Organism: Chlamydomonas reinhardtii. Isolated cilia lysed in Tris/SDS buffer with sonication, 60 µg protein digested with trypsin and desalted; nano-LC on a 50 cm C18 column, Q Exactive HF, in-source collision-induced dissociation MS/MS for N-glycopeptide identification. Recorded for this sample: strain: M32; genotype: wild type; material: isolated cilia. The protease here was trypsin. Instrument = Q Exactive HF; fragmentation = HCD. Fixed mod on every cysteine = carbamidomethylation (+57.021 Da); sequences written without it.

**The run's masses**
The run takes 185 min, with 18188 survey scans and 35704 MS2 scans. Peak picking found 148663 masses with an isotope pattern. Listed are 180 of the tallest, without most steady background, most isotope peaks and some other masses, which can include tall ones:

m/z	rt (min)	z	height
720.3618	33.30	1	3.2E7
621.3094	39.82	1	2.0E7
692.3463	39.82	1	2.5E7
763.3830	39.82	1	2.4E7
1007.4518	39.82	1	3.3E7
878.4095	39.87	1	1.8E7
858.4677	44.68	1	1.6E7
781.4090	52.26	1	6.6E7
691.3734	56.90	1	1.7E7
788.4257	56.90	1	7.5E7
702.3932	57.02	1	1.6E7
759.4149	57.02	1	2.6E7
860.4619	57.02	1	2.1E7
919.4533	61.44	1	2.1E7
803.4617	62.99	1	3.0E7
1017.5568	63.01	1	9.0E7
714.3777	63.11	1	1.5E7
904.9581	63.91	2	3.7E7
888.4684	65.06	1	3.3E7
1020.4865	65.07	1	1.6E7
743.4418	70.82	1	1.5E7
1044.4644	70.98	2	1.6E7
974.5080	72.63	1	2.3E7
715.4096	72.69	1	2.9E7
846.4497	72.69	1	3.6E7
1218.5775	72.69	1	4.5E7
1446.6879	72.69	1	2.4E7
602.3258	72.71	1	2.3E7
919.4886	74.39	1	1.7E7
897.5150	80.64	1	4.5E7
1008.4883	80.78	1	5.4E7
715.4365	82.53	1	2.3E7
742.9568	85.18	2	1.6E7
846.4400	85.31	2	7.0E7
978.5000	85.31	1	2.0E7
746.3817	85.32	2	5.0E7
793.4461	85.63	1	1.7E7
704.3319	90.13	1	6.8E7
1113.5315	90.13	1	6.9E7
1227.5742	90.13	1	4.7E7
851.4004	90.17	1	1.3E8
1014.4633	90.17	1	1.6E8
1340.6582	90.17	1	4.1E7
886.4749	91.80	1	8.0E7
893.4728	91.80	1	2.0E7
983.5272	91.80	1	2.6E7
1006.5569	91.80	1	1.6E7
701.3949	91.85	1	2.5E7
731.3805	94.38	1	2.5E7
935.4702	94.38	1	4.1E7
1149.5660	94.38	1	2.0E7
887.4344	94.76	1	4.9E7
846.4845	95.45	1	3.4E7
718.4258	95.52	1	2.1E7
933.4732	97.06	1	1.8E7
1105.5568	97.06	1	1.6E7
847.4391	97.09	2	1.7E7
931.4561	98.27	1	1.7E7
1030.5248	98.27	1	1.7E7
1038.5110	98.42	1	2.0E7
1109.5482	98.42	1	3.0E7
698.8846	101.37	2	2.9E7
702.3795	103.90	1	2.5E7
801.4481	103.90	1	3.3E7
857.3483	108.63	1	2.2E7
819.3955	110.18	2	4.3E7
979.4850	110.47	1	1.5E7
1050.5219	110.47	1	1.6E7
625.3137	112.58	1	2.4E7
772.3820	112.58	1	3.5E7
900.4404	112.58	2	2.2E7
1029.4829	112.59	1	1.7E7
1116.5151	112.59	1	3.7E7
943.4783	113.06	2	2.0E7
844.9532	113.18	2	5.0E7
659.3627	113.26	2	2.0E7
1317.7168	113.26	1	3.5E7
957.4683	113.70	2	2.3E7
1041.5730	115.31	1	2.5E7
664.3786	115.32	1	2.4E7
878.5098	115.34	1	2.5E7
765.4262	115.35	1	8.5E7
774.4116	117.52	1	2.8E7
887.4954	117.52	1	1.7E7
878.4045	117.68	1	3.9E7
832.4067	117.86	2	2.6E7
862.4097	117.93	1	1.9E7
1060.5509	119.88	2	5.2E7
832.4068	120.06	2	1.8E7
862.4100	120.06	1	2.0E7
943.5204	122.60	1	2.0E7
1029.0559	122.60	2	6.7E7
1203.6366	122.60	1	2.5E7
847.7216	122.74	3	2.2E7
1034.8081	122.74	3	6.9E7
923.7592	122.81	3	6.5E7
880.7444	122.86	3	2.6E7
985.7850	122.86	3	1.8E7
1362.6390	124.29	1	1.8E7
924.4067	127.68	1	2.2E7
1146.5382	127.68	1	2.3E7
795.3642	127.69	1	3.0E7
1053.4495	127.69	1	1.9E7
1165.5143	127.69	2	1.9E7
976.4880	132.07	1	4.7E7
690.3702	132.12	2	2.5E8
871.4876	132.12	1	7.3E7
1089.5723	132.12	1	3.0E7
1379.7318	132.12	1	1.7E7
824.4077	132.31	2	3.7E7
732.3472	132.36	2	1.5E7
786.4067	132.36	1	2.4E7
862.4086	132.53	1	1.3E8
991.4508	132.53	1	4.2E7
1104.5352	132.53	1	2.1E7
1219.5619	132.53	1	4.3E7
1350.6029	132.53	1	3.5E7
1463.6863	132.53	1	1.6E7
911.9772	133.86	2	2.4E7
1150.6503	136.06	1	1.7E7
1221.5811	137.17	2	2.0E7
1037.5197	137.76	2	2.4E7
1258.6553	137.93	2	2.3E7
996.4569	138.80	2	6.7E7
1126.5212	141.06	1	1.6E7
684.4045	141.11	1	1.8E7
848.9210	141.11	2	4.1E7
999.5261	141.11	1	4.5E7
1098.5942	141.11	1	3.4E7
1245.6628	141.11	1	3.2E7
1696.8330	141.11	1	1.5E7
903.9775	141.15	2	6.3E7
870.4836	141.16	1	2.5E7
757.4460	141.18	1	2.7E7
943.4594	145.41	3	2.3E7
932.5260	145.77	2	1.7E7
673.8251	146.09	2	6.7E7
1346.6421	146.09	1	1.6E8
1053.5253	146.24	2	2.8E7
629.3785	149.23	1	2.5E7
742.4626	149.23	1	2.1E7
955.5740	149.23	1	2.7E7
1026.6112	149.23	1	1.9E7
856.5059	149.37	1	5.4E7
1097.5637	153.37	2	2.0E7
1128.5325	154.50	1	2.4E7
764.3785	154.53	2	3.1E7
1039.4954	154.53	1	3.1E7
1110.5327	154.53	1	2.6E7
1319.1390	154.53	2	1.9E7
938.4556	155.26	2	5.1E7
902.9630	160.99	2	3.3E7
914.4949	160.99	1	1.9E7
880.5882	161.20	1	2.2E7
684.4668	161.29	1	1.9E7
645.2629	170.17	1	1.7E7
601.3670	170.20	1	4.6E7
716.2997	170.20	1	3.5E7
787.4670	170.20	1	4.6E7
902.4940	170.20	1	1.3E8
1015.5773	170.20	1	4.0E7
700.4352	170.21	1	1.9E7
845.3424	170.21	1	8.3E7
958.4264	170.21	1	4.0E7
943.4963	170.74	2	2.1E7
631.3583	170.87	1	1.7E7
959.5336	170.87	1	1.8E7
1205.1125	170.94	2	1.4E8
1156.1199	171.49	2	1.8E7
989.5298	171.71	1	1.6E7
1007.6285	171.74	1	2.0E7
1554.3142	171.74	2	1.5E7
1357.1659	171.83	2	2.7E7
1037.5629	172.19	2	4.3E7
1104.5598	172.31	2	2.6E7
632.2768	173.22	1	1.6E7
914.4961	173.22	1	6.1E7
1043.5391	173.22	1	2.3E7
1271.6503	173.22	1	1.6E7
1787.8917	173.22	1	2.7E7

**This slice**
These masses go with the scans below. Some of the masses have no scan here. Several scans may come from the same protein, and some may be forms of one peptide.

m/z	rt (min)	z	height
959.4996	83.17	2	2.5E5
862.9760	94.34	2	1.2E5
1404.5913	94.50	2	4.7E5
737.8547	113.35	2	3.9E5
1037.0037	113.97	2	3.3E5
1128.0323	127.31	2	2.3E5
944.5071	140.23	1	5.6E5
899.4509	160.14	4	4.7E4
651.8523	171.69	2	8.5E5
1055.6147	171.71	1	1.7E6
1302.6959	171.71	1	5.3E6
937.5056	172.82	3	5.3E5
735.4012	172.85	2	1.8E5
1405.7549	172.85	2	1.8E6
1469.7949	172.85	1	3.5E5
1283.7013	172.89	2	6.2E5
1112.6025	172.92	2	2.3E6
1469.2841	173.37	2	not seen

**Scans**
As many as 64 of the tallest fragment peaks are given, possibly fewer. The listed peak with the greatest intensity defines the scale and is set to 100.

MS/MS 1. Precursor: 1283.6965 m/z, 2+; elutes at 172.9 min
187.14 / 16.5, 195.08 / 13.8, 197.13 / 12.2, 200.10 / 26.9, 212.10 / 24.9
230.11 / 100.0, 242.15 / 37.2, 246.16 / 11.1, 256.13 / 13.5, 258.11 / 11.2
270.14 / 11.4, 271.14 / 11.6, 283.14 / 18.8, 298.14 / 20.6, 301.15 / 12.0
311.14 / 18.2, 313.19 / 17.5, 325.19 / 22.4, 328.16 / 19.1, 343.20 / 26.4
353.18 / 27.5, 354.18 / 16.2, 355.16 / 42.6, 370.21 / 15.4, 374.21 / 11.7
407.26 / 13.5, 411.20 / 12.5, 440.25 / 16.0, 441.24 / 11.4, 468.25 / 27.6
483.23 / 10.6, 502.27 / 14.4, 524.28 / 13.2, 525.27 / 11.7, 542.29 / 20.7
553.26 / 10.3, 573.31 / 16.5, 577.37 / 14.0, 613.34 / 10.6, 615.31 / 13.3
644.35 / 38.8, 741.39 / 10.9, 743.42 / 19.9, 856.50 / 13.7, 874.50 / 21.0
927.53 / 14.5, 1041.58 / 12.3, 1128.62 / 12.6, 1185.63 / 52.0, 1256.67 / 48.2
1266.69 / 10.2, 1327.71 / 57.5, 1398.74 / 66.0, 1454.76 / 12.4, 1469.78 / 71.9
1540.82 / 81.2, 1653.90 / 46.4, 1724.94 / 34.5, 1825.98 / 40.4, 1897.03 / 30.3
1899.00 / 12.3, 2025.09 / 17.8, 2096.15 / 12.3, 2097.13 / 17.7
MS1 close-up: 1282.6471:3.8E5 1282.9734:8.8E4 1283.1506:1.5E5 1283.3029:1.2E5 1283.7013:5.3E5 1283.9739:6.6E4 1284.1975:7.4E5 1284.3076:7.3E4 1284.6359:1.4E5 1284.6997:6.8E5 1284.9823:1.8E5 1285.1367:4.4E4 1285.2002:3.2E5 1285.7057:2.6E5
Putative IDs: {"TQLQAQATALAAAAAGSNALVAAQQAR": "99%"}
Marked peaks: b2 (230.11), y17 (1540.82), y16 (1469.78), y15 (1398.74), y14 (1327.71), y12 (1185.63), y13 (1256.67), y18 (1653.90), y20 (1825.98), y6 (644.35), internal-QL (242.15), y19 (1724.94), y21 (1897.03), internal-QA (200.10), b3 (343.20), b2-H2O (212.10), b3-H2O (325.19), b5 (542.29), y7 (743.42), internal-QAQ (328.16), internal-QAT-H2O (283.14), y22 (2025.09), internal-LQA (313.19), y5 (573.31), internal-QLQ (370.21), y9 (927.53), y4 (502.27), y8 (856.50), b5-H2O (524.28), y11 (1128.62), y10 (1041.58), internal-QAT (301.15), y3 (374.21), b5-NH3 (525.27), internal-AQA (271.14), internal-QLQA (441.24), y2 (246.16), b7 (741.39)

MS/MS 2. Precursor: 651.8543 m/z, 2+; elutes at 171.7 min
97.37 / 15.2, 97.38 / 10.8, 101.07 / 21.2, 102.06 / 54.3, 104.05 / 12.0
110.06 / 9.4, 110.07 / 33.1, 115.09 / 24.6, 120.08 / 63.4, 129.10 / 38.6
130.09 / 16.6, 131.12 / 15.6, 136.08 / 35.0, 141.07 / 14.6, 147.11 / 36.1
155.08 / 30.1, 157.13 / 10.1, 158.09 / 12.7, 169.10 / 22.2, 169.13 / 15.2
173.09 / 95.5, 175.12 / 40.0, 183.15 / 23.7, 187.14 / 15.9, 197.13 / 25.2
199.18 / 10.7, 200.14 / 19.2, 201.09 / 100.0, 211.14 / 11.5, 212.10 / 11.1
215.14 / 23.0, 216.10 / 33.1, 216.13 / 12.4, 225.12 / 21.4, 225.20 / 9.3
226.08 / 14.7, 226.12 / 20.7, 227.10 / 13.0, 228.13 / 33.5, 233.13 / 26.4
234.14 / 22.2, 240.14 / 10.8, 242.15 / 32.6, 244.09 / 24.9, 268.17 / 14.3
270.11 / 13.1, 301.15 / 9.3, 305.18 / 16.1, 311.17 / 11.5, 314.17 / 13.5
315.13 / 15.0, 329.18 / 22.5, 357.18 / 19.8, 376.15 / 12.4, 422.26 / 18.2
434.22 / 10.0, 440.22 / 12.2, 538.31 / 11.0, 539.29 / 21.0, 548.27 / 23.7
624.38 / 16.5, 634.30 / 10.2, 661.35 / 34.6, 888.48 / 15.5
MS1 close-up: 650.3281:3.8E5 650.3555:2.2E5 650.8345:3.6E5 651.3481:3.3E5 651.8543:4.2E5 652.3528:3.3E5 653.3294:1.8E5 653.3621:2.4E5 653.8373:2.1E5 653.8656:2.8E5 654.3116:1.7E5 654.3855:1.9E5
Putative IDs: {"AELTNIINEASK": "99%"}
Marked peaks: b2 (201.09), a2 (173.09), E immonium (102.06), y1-H2O (129.10), y1 (147.11), y6 (661.35), y5 (548.27), internal-LTN (329.18), y2 (234.14), internal-INE (357.18), y1-NH3 (130.09), y3 (305.18), y8 (888.48), internal-NEA (315.13), b3 (314.17), y2-H2O (216.13), internal-LTN-H2O (311.17), y4 (434.22)

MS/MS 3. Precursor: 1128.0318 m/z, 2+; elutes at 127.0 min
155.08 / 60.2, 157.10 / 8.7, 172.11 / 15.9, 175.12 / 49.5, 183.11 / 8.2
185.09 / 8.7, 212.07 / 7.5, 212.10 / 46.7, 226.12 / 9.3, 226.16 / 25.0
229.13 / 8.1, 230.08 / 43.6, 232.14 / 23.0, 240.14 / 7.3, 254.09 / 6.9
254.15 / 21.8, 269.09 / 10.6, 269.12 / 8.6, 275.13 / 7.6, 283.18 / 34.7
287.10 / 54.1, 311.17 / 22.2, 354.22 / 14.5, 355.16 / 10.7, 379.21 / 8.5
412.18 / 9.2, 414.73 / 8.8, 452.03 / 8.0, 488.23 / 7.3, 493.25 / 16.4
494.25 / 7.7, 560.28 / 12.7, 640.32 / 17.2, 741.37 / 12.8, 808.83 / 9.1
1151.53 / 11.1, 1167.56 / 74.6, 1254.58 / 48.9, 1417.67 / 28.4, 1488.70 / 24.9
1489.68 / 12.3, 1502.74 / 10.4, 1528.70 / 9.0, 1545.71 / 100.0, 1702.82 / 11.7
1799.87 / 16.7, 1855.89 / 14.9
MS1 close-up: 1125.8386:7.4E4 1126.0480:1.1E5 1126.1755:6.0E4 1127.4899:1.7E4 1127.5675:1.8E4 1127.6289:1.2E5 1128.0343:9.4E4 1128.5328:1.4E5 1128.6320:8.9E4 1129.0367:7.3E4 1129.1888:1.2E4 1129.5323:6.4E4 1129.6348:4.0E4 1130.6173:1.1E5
Putative IDs: {"DNGLGPGVGAYSPNTNTFNFGR": "99%"}
Marked peaks: y14 (1545.71), y10 (1167.56), internal-GP (155.08), b3 (287.10), y1 (175.12), y11 (1254.58), internal-PN (212.10), b2 (230.08), y12 (1417.67), y13 (1488.70), y2 (232.14), internal-GPGV (311.17), internal-PGV (254.15), y5 (640.32), y4 (493.25), y18 (1855.89), y6 (741.37), b3-H2O (269.09), y14-NH3 (1528.70), internal-GV (157.10), internal-SP (185.09), y3 (379.21), b2-H2O (212.07)

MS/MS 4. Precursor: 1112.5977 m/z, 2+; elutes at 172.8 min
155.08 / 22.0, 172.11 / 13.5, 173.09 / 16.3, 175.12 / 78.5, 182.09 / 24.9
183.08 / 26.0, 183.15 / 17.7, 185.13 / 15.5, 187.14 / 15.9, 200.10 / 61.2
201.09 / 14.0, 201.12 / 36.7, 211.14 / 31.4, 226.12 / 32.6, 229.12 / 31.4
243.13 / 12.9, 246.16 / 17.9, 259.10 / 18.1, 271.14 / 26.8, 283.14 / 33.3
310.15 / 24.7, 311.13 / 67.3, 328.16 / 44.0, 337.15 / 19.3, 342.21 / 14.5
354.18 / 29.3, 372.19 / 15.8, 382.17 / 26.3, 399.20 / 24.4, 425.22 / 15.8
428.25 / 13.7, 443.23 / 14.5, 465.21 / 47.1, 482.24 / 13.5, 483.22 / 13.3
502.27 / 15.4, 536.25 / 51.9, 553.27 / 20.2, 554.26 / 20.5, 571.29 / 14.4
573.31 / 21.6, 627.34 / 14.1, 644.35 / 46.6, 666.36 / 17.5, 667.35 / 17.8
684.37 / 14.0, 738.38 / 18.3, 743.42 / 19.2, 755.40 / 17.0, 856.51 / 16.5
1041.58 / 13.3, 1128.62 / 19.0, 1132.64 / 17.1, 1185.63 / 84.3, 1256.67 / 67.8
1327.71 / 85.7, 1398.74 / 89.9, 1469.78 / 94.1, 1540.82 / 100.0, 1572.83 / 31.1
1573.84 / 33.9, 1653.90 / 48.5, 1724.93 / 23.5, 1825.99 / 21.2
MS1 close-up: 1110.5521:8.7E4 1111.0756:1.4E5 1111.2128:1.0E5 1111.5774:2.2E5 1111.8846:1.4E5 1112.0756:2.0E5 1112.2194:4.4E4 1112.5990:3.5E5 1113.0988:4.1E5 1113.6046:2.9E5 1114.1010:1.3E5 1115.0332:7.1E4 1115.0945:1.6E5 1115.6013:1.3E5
Against scan 1, this peptide measures about 342.20 Da lighter. The peaks in common include scan 1's y13, y14, y15, y16, y17, y18, y19 and y20. Moved by the same mass: that scan's b5 to 200.10 (b2 here), b7 to 399.20 (b4 here).
Putative IDs: {"QAQATALAAAAAGSNALVAAQQAR": "99%"}
Marked peaks: y17 (1540.82), y16 (1469.78), y15 (1398.74), y14 (1327.71), y12 (1185.63), y1 (175.12), y13 (1256.67), b3-NH3 (311.13), b2 (200.10), y18 (1653.90), y6 (644.35), b3 (328.16), internal-AQA (271.14), b4-NH3 (382.17), b2-NH3 (183.08), b2-H2O (182.09), b3-H2O (310.15), b4 (399.20), y19 (1724.93), internal-AT-H2O (155.08), y5 (573.31), y20 (1825.99), b6-NH3 (554.26), b6-H2O (553.27), y7 (743.42), y11 (1128.62), b8-NH3 (738.38), internal-GSN (259.10), y2 (246.16), b7-H2O (666.36), b8 (755.40), y8 (856.51), internal-AT (173.09), internal-AQAT (372.19), internal-AL (185.13), y4 (502.27), b6 (571.29), b7 (684.37), b5-H2O (482.24), a2 (172.11), b5-NH3 (483.22), y10 (1041.58)

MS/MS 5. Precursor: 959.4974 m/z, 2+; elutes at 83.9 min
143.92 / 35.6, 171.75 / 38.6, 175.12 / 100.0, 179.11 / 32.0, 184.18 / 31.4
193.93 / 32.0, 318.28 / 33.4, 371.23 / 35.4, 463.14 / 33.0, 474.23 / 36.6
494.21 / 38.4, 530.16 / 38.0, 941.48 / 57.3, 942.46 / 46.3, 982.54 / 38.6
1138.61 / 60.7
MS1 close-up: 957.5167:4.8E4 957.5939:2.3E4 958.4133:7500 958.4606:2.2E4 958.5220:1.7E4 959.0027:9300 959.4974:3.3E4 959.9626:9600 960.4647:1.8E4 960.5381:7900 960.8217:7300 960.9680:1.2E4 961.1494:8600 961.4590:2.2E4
Putative IDs: {"AGNGHGALTGVGSLQPEPVR with an M+1 precursor": "45%", "AGN(+0.98)GHGALTGVGSLQPEPVR": "35%", "something unlisted": "20%"}
Deamidation and a 13C precursor both add about 1 Da.
Marked peaks for the first candidate: y1 (175.12), y11 (1138.61), y9 (982.54), b6 (494.21), y3 (371.23)

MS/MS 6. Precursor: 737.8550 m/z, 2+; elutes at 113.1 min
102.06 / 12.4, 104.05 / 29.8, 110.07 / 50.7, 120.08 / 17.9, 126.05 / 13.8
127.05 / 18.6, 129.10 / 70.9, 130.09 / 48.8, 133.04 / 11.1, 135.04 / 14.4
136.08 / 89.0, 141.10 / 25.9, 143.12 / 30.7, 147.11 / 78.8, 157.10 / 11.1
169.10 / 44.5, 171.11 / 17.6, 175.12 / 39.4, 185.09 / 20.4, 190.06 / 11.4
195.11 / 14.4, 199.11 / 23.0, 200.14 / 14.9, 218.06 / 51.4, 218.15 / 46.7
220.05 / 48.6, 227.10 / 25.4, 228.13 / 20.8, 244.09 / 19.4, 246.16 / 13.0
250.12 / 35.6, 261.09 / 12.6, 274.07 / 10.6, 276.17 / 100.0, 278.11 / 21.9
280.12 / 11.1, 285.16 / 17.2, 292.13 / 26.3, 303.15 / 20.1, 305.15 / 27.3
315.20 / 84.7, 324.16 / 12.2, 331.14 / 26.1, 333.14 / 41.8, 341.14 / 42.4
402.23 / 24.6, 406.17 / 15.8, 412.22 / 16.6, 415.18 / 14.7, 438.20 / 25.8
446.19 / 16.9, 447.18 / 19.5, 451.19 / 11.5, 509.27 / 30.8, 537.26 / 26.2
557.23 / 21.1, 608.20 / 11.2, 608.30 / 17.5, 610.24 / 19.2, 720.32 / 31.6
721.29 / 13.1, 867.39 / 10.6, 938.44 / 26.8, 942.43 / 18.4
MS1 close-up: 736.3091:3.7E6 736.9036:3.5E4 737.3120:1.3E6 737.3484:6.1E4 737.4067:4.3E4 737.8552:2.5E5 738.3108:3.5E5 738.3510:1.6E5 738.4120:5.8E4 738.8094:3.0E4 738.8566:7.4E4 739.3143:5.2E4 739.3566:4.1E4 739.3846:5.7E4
Putative IDs: {"PPENVAYGNMSPAK": "99%"}
Marked peaks: Y immonium (136.08), y3 (315.20), y1 (147.11), y1-H2O (129.10), y1-NH3 (130.09), y2 (218.15), internal-PEN (341.14), a5 (509.27), M immonium (104.05), y9 (938.44), internal-AYG (292.13), b5 (537.26), b4 (438.20), y4 (402.23), b9 (942.43), b6 (608.30), internal-NVA (285.16), internal-AYGN (406.17), y2-H2O (200.14), b2 (195.11), E immonium (102.06), b3 (324.16)

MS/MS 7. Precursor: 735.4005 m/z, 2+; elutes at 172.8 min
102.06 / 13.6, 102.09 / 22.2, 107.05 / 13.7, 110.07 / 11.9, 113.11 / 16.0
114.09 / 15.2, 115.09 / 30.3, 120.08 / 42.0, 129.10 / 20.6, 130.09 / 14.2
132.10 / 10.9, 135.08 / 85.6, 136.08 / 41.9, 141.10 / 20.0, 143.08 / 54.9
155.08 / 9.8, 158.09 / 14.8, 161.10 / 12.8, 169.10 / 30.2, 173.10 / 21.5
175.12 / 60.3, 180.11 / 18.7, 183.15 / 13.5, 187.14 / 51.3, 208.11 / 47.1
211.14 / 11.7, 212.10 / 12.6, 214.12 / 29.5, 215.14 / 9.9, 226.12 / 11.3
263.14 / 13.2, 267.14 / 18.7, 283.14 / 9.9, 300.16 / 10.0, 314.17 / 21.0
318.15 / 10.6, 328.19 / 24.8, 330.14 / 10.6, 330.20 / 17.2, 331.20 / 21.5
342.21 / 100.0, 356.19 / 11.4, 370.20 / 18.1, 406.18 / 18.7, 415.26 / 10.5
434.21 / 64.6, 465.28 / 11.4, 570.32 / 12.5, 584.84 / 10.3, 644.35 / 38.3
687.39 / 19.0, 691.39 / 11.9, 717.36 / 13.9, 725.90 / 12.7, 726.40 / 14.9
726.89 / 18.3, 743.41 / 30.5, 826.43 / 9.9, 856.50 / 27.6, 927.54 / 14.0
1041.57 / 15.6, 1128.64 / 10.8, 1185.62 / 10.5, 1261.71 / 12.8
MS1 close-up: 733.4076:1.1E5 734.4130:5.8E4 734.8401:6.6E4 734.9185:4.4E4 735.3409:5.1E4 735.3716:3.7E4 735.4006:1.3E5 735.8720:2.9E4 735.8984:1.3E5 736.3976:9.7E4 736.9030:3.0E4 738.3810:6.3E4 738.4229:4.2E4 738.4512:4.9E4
Compared with scan 4, this peptide measures about 754.39 Da lighter. Shared peaks include scan 4's y1, y6, y7, y8, y10 and y12.
Putative IDs: {"AAAAGSNALVAAQQAR": "99%"}
Marked peaks: y1 (175.12), b2 (143.08), y6 (644.35), y7 (743.41), a2 (115.09), b3 (214.12), y8 (856.50), b4-H2O (267.14), precursor-NH3^2+ (726.89), y10 (1041.57), precursor-H2O^2+ (726.40), y1-NH3 (158.09), y9 (927.54), internal-AGSN (330.14), y12 (1185.62), b10 (826.43)

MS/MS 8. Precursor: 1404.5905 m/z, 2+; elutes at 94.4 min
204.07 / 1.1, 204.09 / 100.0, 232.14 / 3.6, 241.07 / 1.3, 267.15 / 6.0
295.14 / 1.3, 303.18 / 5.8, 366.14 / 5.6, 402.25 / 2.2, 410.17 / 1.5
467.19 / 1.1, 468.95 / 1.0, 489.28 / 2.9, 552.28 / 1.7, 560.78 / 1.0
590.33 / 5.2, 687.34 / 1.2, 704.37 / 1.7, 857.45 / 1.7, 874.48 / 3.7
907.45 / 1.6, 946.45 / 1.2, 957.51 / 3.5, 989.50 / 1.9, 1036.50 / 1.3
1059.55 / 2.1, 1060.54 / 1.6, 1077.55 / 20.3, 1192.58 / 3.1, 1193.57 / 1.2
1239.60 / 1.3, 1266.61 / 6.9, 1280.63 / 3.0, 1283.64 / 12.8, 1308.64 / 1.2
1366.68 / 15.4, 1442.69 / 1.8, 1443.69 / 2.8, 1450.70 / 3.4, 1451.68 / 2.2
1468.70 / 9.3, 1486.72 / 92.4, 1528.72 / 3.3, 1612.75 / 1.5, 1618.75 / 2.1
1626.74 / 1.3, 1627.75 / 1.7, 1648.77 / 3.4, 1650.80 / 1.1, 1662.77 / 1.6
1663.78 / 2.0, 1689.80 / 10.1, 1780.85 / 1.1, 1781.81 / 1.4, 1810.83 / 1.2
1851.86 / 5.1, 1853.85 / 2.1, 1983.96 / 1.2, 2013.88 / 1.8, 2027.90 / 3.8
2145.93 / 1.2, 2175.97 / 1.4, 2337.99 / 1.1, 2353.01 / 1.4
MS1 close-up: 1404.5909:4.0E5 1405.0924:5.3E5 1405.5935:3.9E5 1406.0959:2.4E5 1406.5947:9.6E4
Putative IDs: {"FFDGLNTSVAGR carrying about 1525 Da of N-glycan of unsettled composition": "90%"}
Marked peaks: oxonium HexNAc (204.09), Y1 (1486.72), Y0 (1283.64), Y2 (1689.80), a2 (267.15), y3 (303.18), oxonium HexHexNAc (366.14), y6 (590.33), Y3 (1851.86), y9 (874.48), y2 (232.14), y5 (489.28), y4 (402.25), y10 (989.50), Y4 (2013.88), y9-NH3 (857.45), y7 (704.37), b3 (410.17), Y5 (2175.97), b2 (295.14), y7-NH3 (687.34), b4 (467.19)

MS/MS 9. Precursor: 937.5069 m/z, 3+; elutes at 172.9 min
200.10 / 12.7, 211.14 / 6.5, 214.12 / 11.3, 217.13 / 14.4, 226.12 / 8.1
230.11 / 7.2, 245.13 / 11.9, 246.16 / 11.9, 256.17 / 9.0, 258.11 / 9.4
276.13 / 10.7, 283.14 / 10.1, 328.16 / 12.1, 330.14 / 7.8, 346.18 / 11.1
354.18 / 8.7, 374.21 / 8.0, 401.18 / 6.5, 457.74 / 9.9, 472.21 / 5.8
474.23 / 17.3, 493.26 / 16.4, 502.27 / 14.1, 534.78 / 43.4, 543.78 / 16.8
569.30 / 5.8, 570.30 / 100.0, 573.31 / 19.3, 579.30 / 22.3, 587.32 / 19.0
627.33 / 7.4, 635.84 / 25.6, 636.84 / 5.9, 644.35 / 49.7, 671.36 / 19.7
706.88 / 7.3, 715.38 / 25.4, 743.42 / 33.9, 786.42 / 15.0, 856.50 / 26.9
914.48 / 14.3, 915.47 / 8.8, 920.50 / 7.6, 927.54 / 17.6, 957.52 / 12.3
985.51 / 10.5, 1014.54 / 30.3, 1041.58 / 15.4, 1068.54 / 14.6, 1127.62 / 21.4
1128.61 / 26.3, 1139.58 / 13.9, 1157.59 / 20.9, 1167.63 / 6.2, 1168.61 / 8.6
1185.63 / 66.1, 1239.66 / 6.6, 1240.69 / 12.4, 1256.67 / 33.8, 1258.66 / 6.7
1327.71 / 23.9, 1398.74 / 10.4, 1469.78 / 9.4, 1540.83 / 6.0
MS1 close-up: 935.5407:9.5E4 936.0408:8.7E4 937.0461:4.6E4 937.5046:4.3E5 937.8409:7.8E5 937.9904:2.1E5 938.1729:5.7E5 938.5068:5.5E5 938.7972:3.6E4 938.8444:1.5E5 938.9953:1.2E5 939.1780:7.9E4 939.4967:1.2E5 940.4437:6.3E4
Relative to scan 1, this peptide measures about 244.12 Da heavier. The peaks in common include scan 1's y10, y11, y12, y13, y14, y15, y16 and y17. Moved by the same mass: that scan's b2 to 474.23 (b4 here), b3 to 587.32 (b5 here), b5 to 786.42 (b7 here), b7 to 985.51 (b9 here).
Putative IDs: {"PFTQLQAQATALAAAAAGSNALVAAQQAR": "99%"}
Marked peaks: b5-NH3 (570.30), y12 (1185.63), y6 (644.35), y7 (743.42), y13 (1256.67), y8 (856.50), y11 (1128.61), b6 (715.38), y14 (1327.71), b11 (1157.59), y5 (573.31), b5 (587.32), y9 (927.54), b4 (474.23), y10 (1041.58), b7 (786.42), b10-H2O (1068.54), a2 (217.13), b8 (914.48), y4 (502.27), b11-H2O (1139.58), internal-QA (200.10), a9 (957.52), b3-H2O (328.16), y2 (246.16), b2 (245.13), internal-AAA (214.12), b3 (346.18), b9 (985.51), y15 (1398.74), y16 (1469.78), internal-ALA (256.17), y12-NH3 (1168.61), y3 (374.21), internal-AGSN (330.14), internal-TQ (230.11), y12-H2O (1167.63), y17 (1540.83)

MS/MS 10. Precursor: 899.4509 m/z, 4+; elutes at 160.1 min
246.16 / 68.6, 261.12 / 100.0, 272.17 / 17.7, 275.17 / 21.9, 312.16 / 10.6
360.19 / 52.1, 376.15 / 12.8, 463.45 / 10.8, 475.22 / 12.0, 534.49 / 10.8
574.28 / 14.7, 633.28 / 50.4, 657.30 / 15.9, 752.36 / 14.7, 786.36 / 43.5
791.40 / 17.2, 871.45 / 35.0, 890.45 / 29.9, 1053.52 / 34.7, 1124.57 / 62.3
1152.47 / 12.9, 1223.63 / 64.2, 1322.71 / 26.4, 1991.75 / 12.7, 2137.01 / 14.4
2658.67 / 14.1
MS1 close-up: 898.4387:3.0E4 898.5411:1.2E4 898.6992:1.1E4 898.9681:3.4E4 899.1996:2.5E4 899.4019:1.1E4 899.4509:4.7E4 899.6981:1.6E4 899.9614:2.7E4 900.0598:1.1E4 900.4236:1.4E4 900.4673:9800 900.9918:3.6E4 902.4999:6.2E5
Putative IDs: unknown

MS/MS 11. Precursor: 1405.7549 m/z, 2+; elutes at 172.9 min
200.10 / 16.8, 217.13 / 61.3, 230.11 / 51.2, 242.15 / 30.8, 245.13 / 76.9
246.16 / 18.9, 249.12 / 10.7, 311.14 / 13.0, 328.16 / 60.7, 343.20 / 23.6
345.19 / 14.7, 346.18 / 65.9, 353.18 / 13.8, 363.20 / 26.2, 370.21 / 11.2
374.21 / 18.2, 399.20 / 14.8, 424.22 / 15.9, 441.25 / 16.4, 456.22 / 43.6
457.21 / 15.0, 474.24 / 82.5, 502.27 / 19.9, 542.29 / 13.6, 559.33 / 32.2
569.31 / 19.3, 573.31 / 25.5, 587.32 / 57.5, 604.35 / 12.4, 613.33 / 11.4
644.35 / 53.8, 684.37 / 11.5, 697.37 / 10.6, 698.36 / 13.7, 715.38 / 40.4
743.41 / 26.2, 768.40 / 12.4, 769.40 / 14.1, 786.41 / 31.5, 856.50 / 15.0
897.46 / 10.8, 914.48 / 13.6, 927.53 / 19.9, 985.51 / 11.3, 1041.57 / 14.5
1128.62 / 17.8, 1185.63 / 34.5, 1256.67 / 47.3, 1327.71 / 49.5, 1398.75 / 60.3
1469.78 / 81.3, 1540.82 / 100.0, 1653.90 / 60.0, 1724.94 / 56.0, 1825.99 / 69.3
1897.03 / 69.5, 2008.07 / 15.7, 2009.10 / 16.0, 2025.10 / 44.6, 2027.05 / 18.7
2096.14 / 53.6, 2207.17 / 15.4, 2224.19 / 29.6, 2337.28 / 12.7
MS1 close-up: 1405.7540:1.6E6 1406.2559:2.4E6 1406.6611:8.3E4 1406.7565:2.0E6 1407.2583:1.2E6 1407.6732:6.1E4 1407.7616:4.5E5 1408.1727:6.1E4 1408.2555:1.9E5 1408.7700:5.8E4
Against scan 1, the neutral mass is about 244.12 Da heavier. The peaks in common include that scan's y15, y16, y17, y18, y19, y20, y21 and y22. Moved by the same mass: that scan's b2 to 474.24 (b4 here), b3 to 587.32 (b5 here), b5 to 786.41 (b7 here), b7 to 985.51 (b9 here).
Putative IDs: {"FPTQLQAQATALAAAAAGSNALVAAQQAR": "60%", "PFTQLQAQATALAAAAAGSNALVAAQQAR": "10%", "something unlisted": "30%"}
The order of two neighbouring residues is in doubt.
Marked peaks for the first candidate: y17 (1540.82), b4 (474.24), y16 (1469.78), b2 (245.13), y21 (1897.03), y20 (1825.99), b3 (346.18), a2 (217.13), b3-H2O (328.16), y15 (1398.75), y18 (1653.90), b5 (587.32), y19 (1724.94), y6 (644.35), y23 (2096.14), internal-TQ (230.11), y14 (1327.71), y13 (1256.67), y22 (2025.10), b4-H2O (456.22), b6 (715.38), y12 (1185.63), a5 (559.33), b7 (786.41), internal-QL (242.15), y24 (2224.19), y7 (743.41), y5 (573.31), internal-TQL (343.20), y4 (502.27), y9 (927.53), b5-H2O (569.31), y2 (246.16), y3 (374.21), y11 (1128.62), internal-QA (200.10), internal-QLQA (441.25), y22-NH3 (2008.07), y24-NH3 (2207.17), b4-NH3 (457.21), y8 (856.50), internal-QAQA (399.20), y10 (1041.57), b7-NH3 (769.40), b6-NH3 (698.36), b8 (914.48), y25 (2337.28), b7-H2O (768.40), b9 (985.51), internal-QLQ (370.21), b6-H2O (697.37)

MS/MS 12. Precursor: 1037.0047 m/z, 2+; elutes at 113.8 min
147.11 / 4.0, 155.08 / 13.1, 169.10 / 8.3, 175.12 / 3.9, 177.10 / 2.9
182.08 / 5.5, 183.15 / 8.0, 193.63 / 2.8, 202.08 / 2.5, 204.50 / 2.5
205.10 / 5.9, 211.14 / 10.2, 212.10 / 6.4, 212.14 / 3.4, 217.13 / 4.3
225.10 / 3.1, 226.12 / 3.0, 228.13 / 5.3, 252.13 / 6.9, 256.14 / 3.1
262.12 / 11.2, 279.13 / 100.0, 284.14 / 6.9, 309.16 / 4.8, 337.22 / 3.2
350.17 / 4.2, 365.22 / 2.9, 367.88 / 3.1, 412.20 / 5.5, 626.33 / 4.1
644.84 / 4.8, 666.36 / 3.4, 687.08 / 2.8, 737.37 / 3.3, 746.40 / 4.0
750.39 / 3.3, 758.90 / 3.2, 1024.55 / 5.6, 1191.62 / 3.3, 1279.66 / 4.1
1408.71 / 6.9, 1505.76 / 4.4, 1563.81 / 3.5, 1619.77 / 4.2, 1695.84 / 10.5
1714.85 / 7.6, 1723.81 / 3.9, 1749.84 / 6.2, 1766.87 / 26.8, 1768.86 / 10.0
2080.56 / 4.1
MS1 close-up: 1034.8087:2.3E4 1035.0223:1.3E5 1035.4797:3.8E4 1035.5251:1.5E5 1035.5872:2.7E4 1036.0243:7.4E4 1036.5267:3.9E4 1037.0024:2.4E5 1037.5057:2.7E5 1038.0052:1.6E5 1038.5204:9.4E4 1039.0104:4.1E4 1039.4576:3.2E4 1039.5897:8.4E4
Putative IDs: {"FGGPPGLQNRPWQNSSAPY": "90%"}
Marked peaks: y2 (279.13), internal-GP (155.08), b3 (262.12), a16 (1695.84), internal-AP (169.10), y15 (1714.85), internal-PW (284.14), internal-GPP (252.13), internal-GGP (212.10), b2 (205.10), b10 (1024.55), internal-PWQ (412.20), y1 (182.08), internal-GGPP (309.16), y3 (350.17), b15-NH3 (1619.77), b7 (626.33), b16 (1723.81), internal-PW-CO (256.14), a2 (177.10), internal-PPGL (365.22), internal-NS (202.08)

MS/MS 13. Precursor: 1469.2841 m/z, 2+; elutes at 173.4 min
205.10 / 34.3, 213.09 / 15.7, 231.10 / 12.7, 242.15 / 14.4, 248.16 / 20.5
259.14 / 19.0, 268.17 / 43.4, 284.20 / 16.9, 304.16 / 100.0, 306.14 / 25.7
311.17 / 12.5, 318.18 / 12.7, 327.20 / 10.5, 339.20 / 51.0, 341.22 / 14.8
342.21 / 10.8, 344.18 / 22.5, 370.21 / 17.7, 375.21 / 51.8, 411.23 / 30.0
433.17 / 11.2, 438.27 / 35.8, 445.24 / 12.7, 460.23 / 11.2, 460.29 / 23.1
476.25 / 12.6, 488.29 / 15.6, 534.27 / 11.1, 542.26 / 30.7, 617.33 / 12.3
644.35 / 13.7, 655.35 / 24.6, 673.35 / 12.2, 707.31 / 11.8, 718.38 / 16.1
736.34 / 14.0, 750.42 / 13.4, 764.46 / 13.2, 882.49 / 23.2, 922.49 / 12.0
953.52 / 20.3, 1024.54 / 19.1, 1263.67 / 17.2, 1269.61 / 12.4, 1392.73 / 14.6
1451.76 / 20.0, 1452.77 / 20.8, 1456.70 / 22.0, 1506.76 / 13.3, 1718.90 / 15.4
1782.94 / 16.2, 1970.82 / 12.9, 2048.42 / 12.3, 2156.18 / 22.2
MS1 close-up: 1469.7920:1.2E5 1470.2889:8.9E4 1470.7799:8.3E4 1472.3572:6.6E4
Putative IDs: {"GFVALETPAVAVLNVEGM(+15.99)VAANLLMYTK": "99%"}
Marked peaks: b3 (304.16), b4 (375.21), internal-PAVA (339.20), internal-PAV (268.17), internal-PAVAV (438.27), b2 (205.10), y4 (542.26), y3 (411.23), y5 (655.35), y7 (882.49), a5 (460.29), internal-LET (344.18), y21-CH4SO (2156.18), y13 (1456.70), y2 (248.16), y8 (953.52), y9 (1024.54), internal-AANL (370.21), y12-CH4SO (1263.67), internal-VAL (284.20), y16 (1782.94), b7 (718.38), b5 (488.29), internal-NLL (341.22), y13-CH4SO (1392.73), internal-AVA (242.15), y6-H2O (750.42), internal-FVA (318.18), b6 (617.33), internal-VLN (327.20)

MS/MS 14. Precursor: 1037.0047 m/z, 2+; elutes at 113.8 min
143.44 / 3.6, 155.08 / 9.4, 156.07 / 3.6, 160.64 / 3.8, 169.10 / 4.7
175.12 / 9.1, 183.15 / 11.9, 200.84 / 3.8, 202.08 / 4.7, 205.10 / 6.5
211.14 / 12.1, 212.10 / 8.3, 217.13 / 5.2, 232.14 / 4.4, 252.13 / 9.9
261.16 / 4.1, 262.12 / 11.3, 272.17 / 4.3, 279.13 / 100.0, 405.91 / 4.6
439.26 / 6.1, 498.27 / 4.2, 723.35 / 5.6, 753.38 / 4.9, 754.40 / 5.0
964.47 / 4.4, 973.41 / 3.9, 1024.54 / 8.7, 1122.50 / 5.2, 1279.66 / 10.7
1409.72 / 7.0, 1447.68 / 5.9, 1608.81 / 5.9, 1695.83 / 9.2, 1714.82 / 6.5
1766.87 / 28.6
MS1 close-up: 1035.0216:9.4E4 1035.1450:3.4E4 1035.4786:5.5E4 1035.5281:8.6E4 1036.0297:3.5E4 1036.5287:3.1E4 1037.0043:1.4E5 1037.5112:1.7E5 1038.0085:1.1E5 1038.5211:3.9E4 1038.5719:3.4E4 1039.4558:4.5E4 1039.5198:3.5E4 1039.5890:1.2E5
The same precursor as scan 12 and at about the same time. Recurring here: scan 12's b2, b3, b10, y2 and y15.
Putative IDs: {"FGGPPGLQNRPWQNSSAPY": "90%"}
Marked peaks: y2 (279.13), b3 (262.12), internal-GPP (252.13), internal-GP (155.08), b10 (1024.54), internal-GGP (212.10), b2 (205.10), y15 (1714.82), y12 (1447.68), b8 (754.40), internal-NS (202.08), internal-AP (169.10)

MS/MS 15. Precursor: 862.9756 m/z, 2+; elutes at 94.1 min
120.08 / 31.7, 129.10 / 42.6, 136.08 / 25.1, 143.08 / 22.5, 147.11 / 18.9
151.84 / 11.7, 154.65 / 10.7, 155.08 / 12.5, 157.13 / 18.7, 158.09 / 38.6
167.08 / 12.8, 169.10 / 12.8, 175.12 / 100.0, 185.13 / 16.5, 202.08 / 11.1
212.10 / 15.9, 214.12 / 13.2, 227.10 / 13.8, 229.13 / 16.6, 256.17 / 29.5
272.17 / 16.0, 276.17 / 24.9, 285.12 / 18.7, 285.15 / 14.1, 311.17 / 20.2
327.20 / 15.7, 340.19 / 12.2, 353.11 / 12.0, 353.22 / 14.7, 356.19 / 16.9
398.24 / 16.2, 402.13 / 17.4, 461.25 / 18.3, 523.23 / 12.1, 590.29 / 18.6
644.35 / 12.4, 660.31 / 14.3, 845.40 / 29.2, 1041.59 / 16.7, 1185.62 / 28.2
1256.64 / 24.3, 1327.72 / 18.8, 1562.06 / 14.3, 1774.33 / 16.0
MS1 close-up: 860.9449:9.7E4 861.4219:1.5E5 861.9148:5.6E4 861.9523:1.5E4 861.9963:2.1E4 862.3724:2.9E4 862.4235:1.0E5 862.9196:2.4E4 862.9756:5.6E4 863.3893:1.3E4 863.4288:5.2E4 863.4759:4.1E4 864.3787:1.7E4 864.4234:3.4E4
Compared with scan 7, the neutral mass is about 255.15 Da heavier. Shared peaks include scan 7's y1, y6, y10 and y12. Moved by the same mass: that scan's b2 to 398.24 (b5 here).
Putative IDs: {"ALAAAAAGSNALVAAQQAR": "90%"}
Marked peaks: y1 (175.12), y1-NH3 (158.09), b3 (256.17), y12 (1185.62), y14 (1327.72), a2 (157.13), y10 (1041.59), y2-NH3 (229.13), b2 (185.13), b5 (398.24), b4 (327.20), internal-AAAA (285.15), internal-AAA (214.12), y6 (644.35)

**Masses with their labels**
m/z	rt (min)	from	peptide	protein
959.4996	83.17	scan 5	AGNGHGALTGVGSLQPEPVR with an M+1 precursor (only a guess)	Cilia- and flagella-associated protein 69 ARM repeats domain-containing protein (A0A2K3DWV9), if the peptide is right
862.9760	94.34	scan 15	ALAAAAAGSNALVAAQQAR	Uncharacterized protein (A0A2K3DCH9)
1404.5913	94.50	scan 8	FFDGLNTSVAGR carrying about 1525 Da of N-glycan of unsettled composition	Uncharacterized protein (A0A2K3DCH9)
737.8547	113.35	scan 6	PPENVAYGNMSPAK	Cilia- and flagella-associated protein 69 ARM repeats domain-containing protein (A0A2K3DWV9)
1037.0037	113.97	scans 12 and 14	FGGPPGLQNRPWQNSSAPY	Uncharacterized protein (A0A2K3DGA2)
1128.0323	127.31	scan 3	DNGLGPGVGAYSPNTNTFNFGR	Uncharacterized protein (A0A2K3DGA2)
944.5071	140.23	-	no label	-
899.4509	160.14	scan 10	no label	-
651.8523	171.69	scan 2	AELTNIINEASK	Uncharacterized protein (A0A2K3DCH9)
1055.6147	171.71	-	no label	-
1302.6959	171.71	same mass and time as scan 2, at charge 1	AELTNIINEASK	Uncharacterized protein (A0A2K3DCH9)
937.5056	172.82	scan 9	PFTQLQAQATALAAAAAGSNALVAAQQAR	Uncharacterized protein (A0A2K3DCH9)
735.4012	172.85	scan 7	AAAAGSNALVAAQQAR	Uncharacterized protein (A0A2K3DCH9)
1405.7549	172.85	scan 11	FPTQLQAQATALAAAAAGSNALVAAQQAR (uncertain)	-
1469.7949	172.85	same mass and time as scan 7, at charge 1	AAAAGSNALVAAQQAR	Uncharacterized protein (A0A2K3DCH9)
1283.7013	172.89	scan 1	TQLQAQATALAAAAAGSNALVAAQQAR	Uncharacterized protein (A0A2K3DCH9)
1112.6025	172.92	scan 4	QAQATALAAAAAGSNALVAAQQAR	Uncharacterized protein (A0A2K3DCH9)
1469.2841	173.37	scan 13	GFVALETPAVAVLNVEGM(+15.99)VAANLLMYTK	Uncharacterized protein (A0A2K3DCH9)

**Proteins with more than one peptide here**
- Scans 1, 2, 4, 7, 8, 9, 13 and 15: 8 peptides of Uncharacterized protein (CHLRE_09g392867v5, A0A2K3DCH9). These scans cover residues 4123-4162, 4226-4254 and 4268-4279 of its 4389 residues.
- Scans 3, 12 and 14: 2 peptides of Uncharacterized protein (CHLRE_08g358561v5, A0A2K3DGA2). These scans cover residues 52-70 and 99-120 of its 253 residues.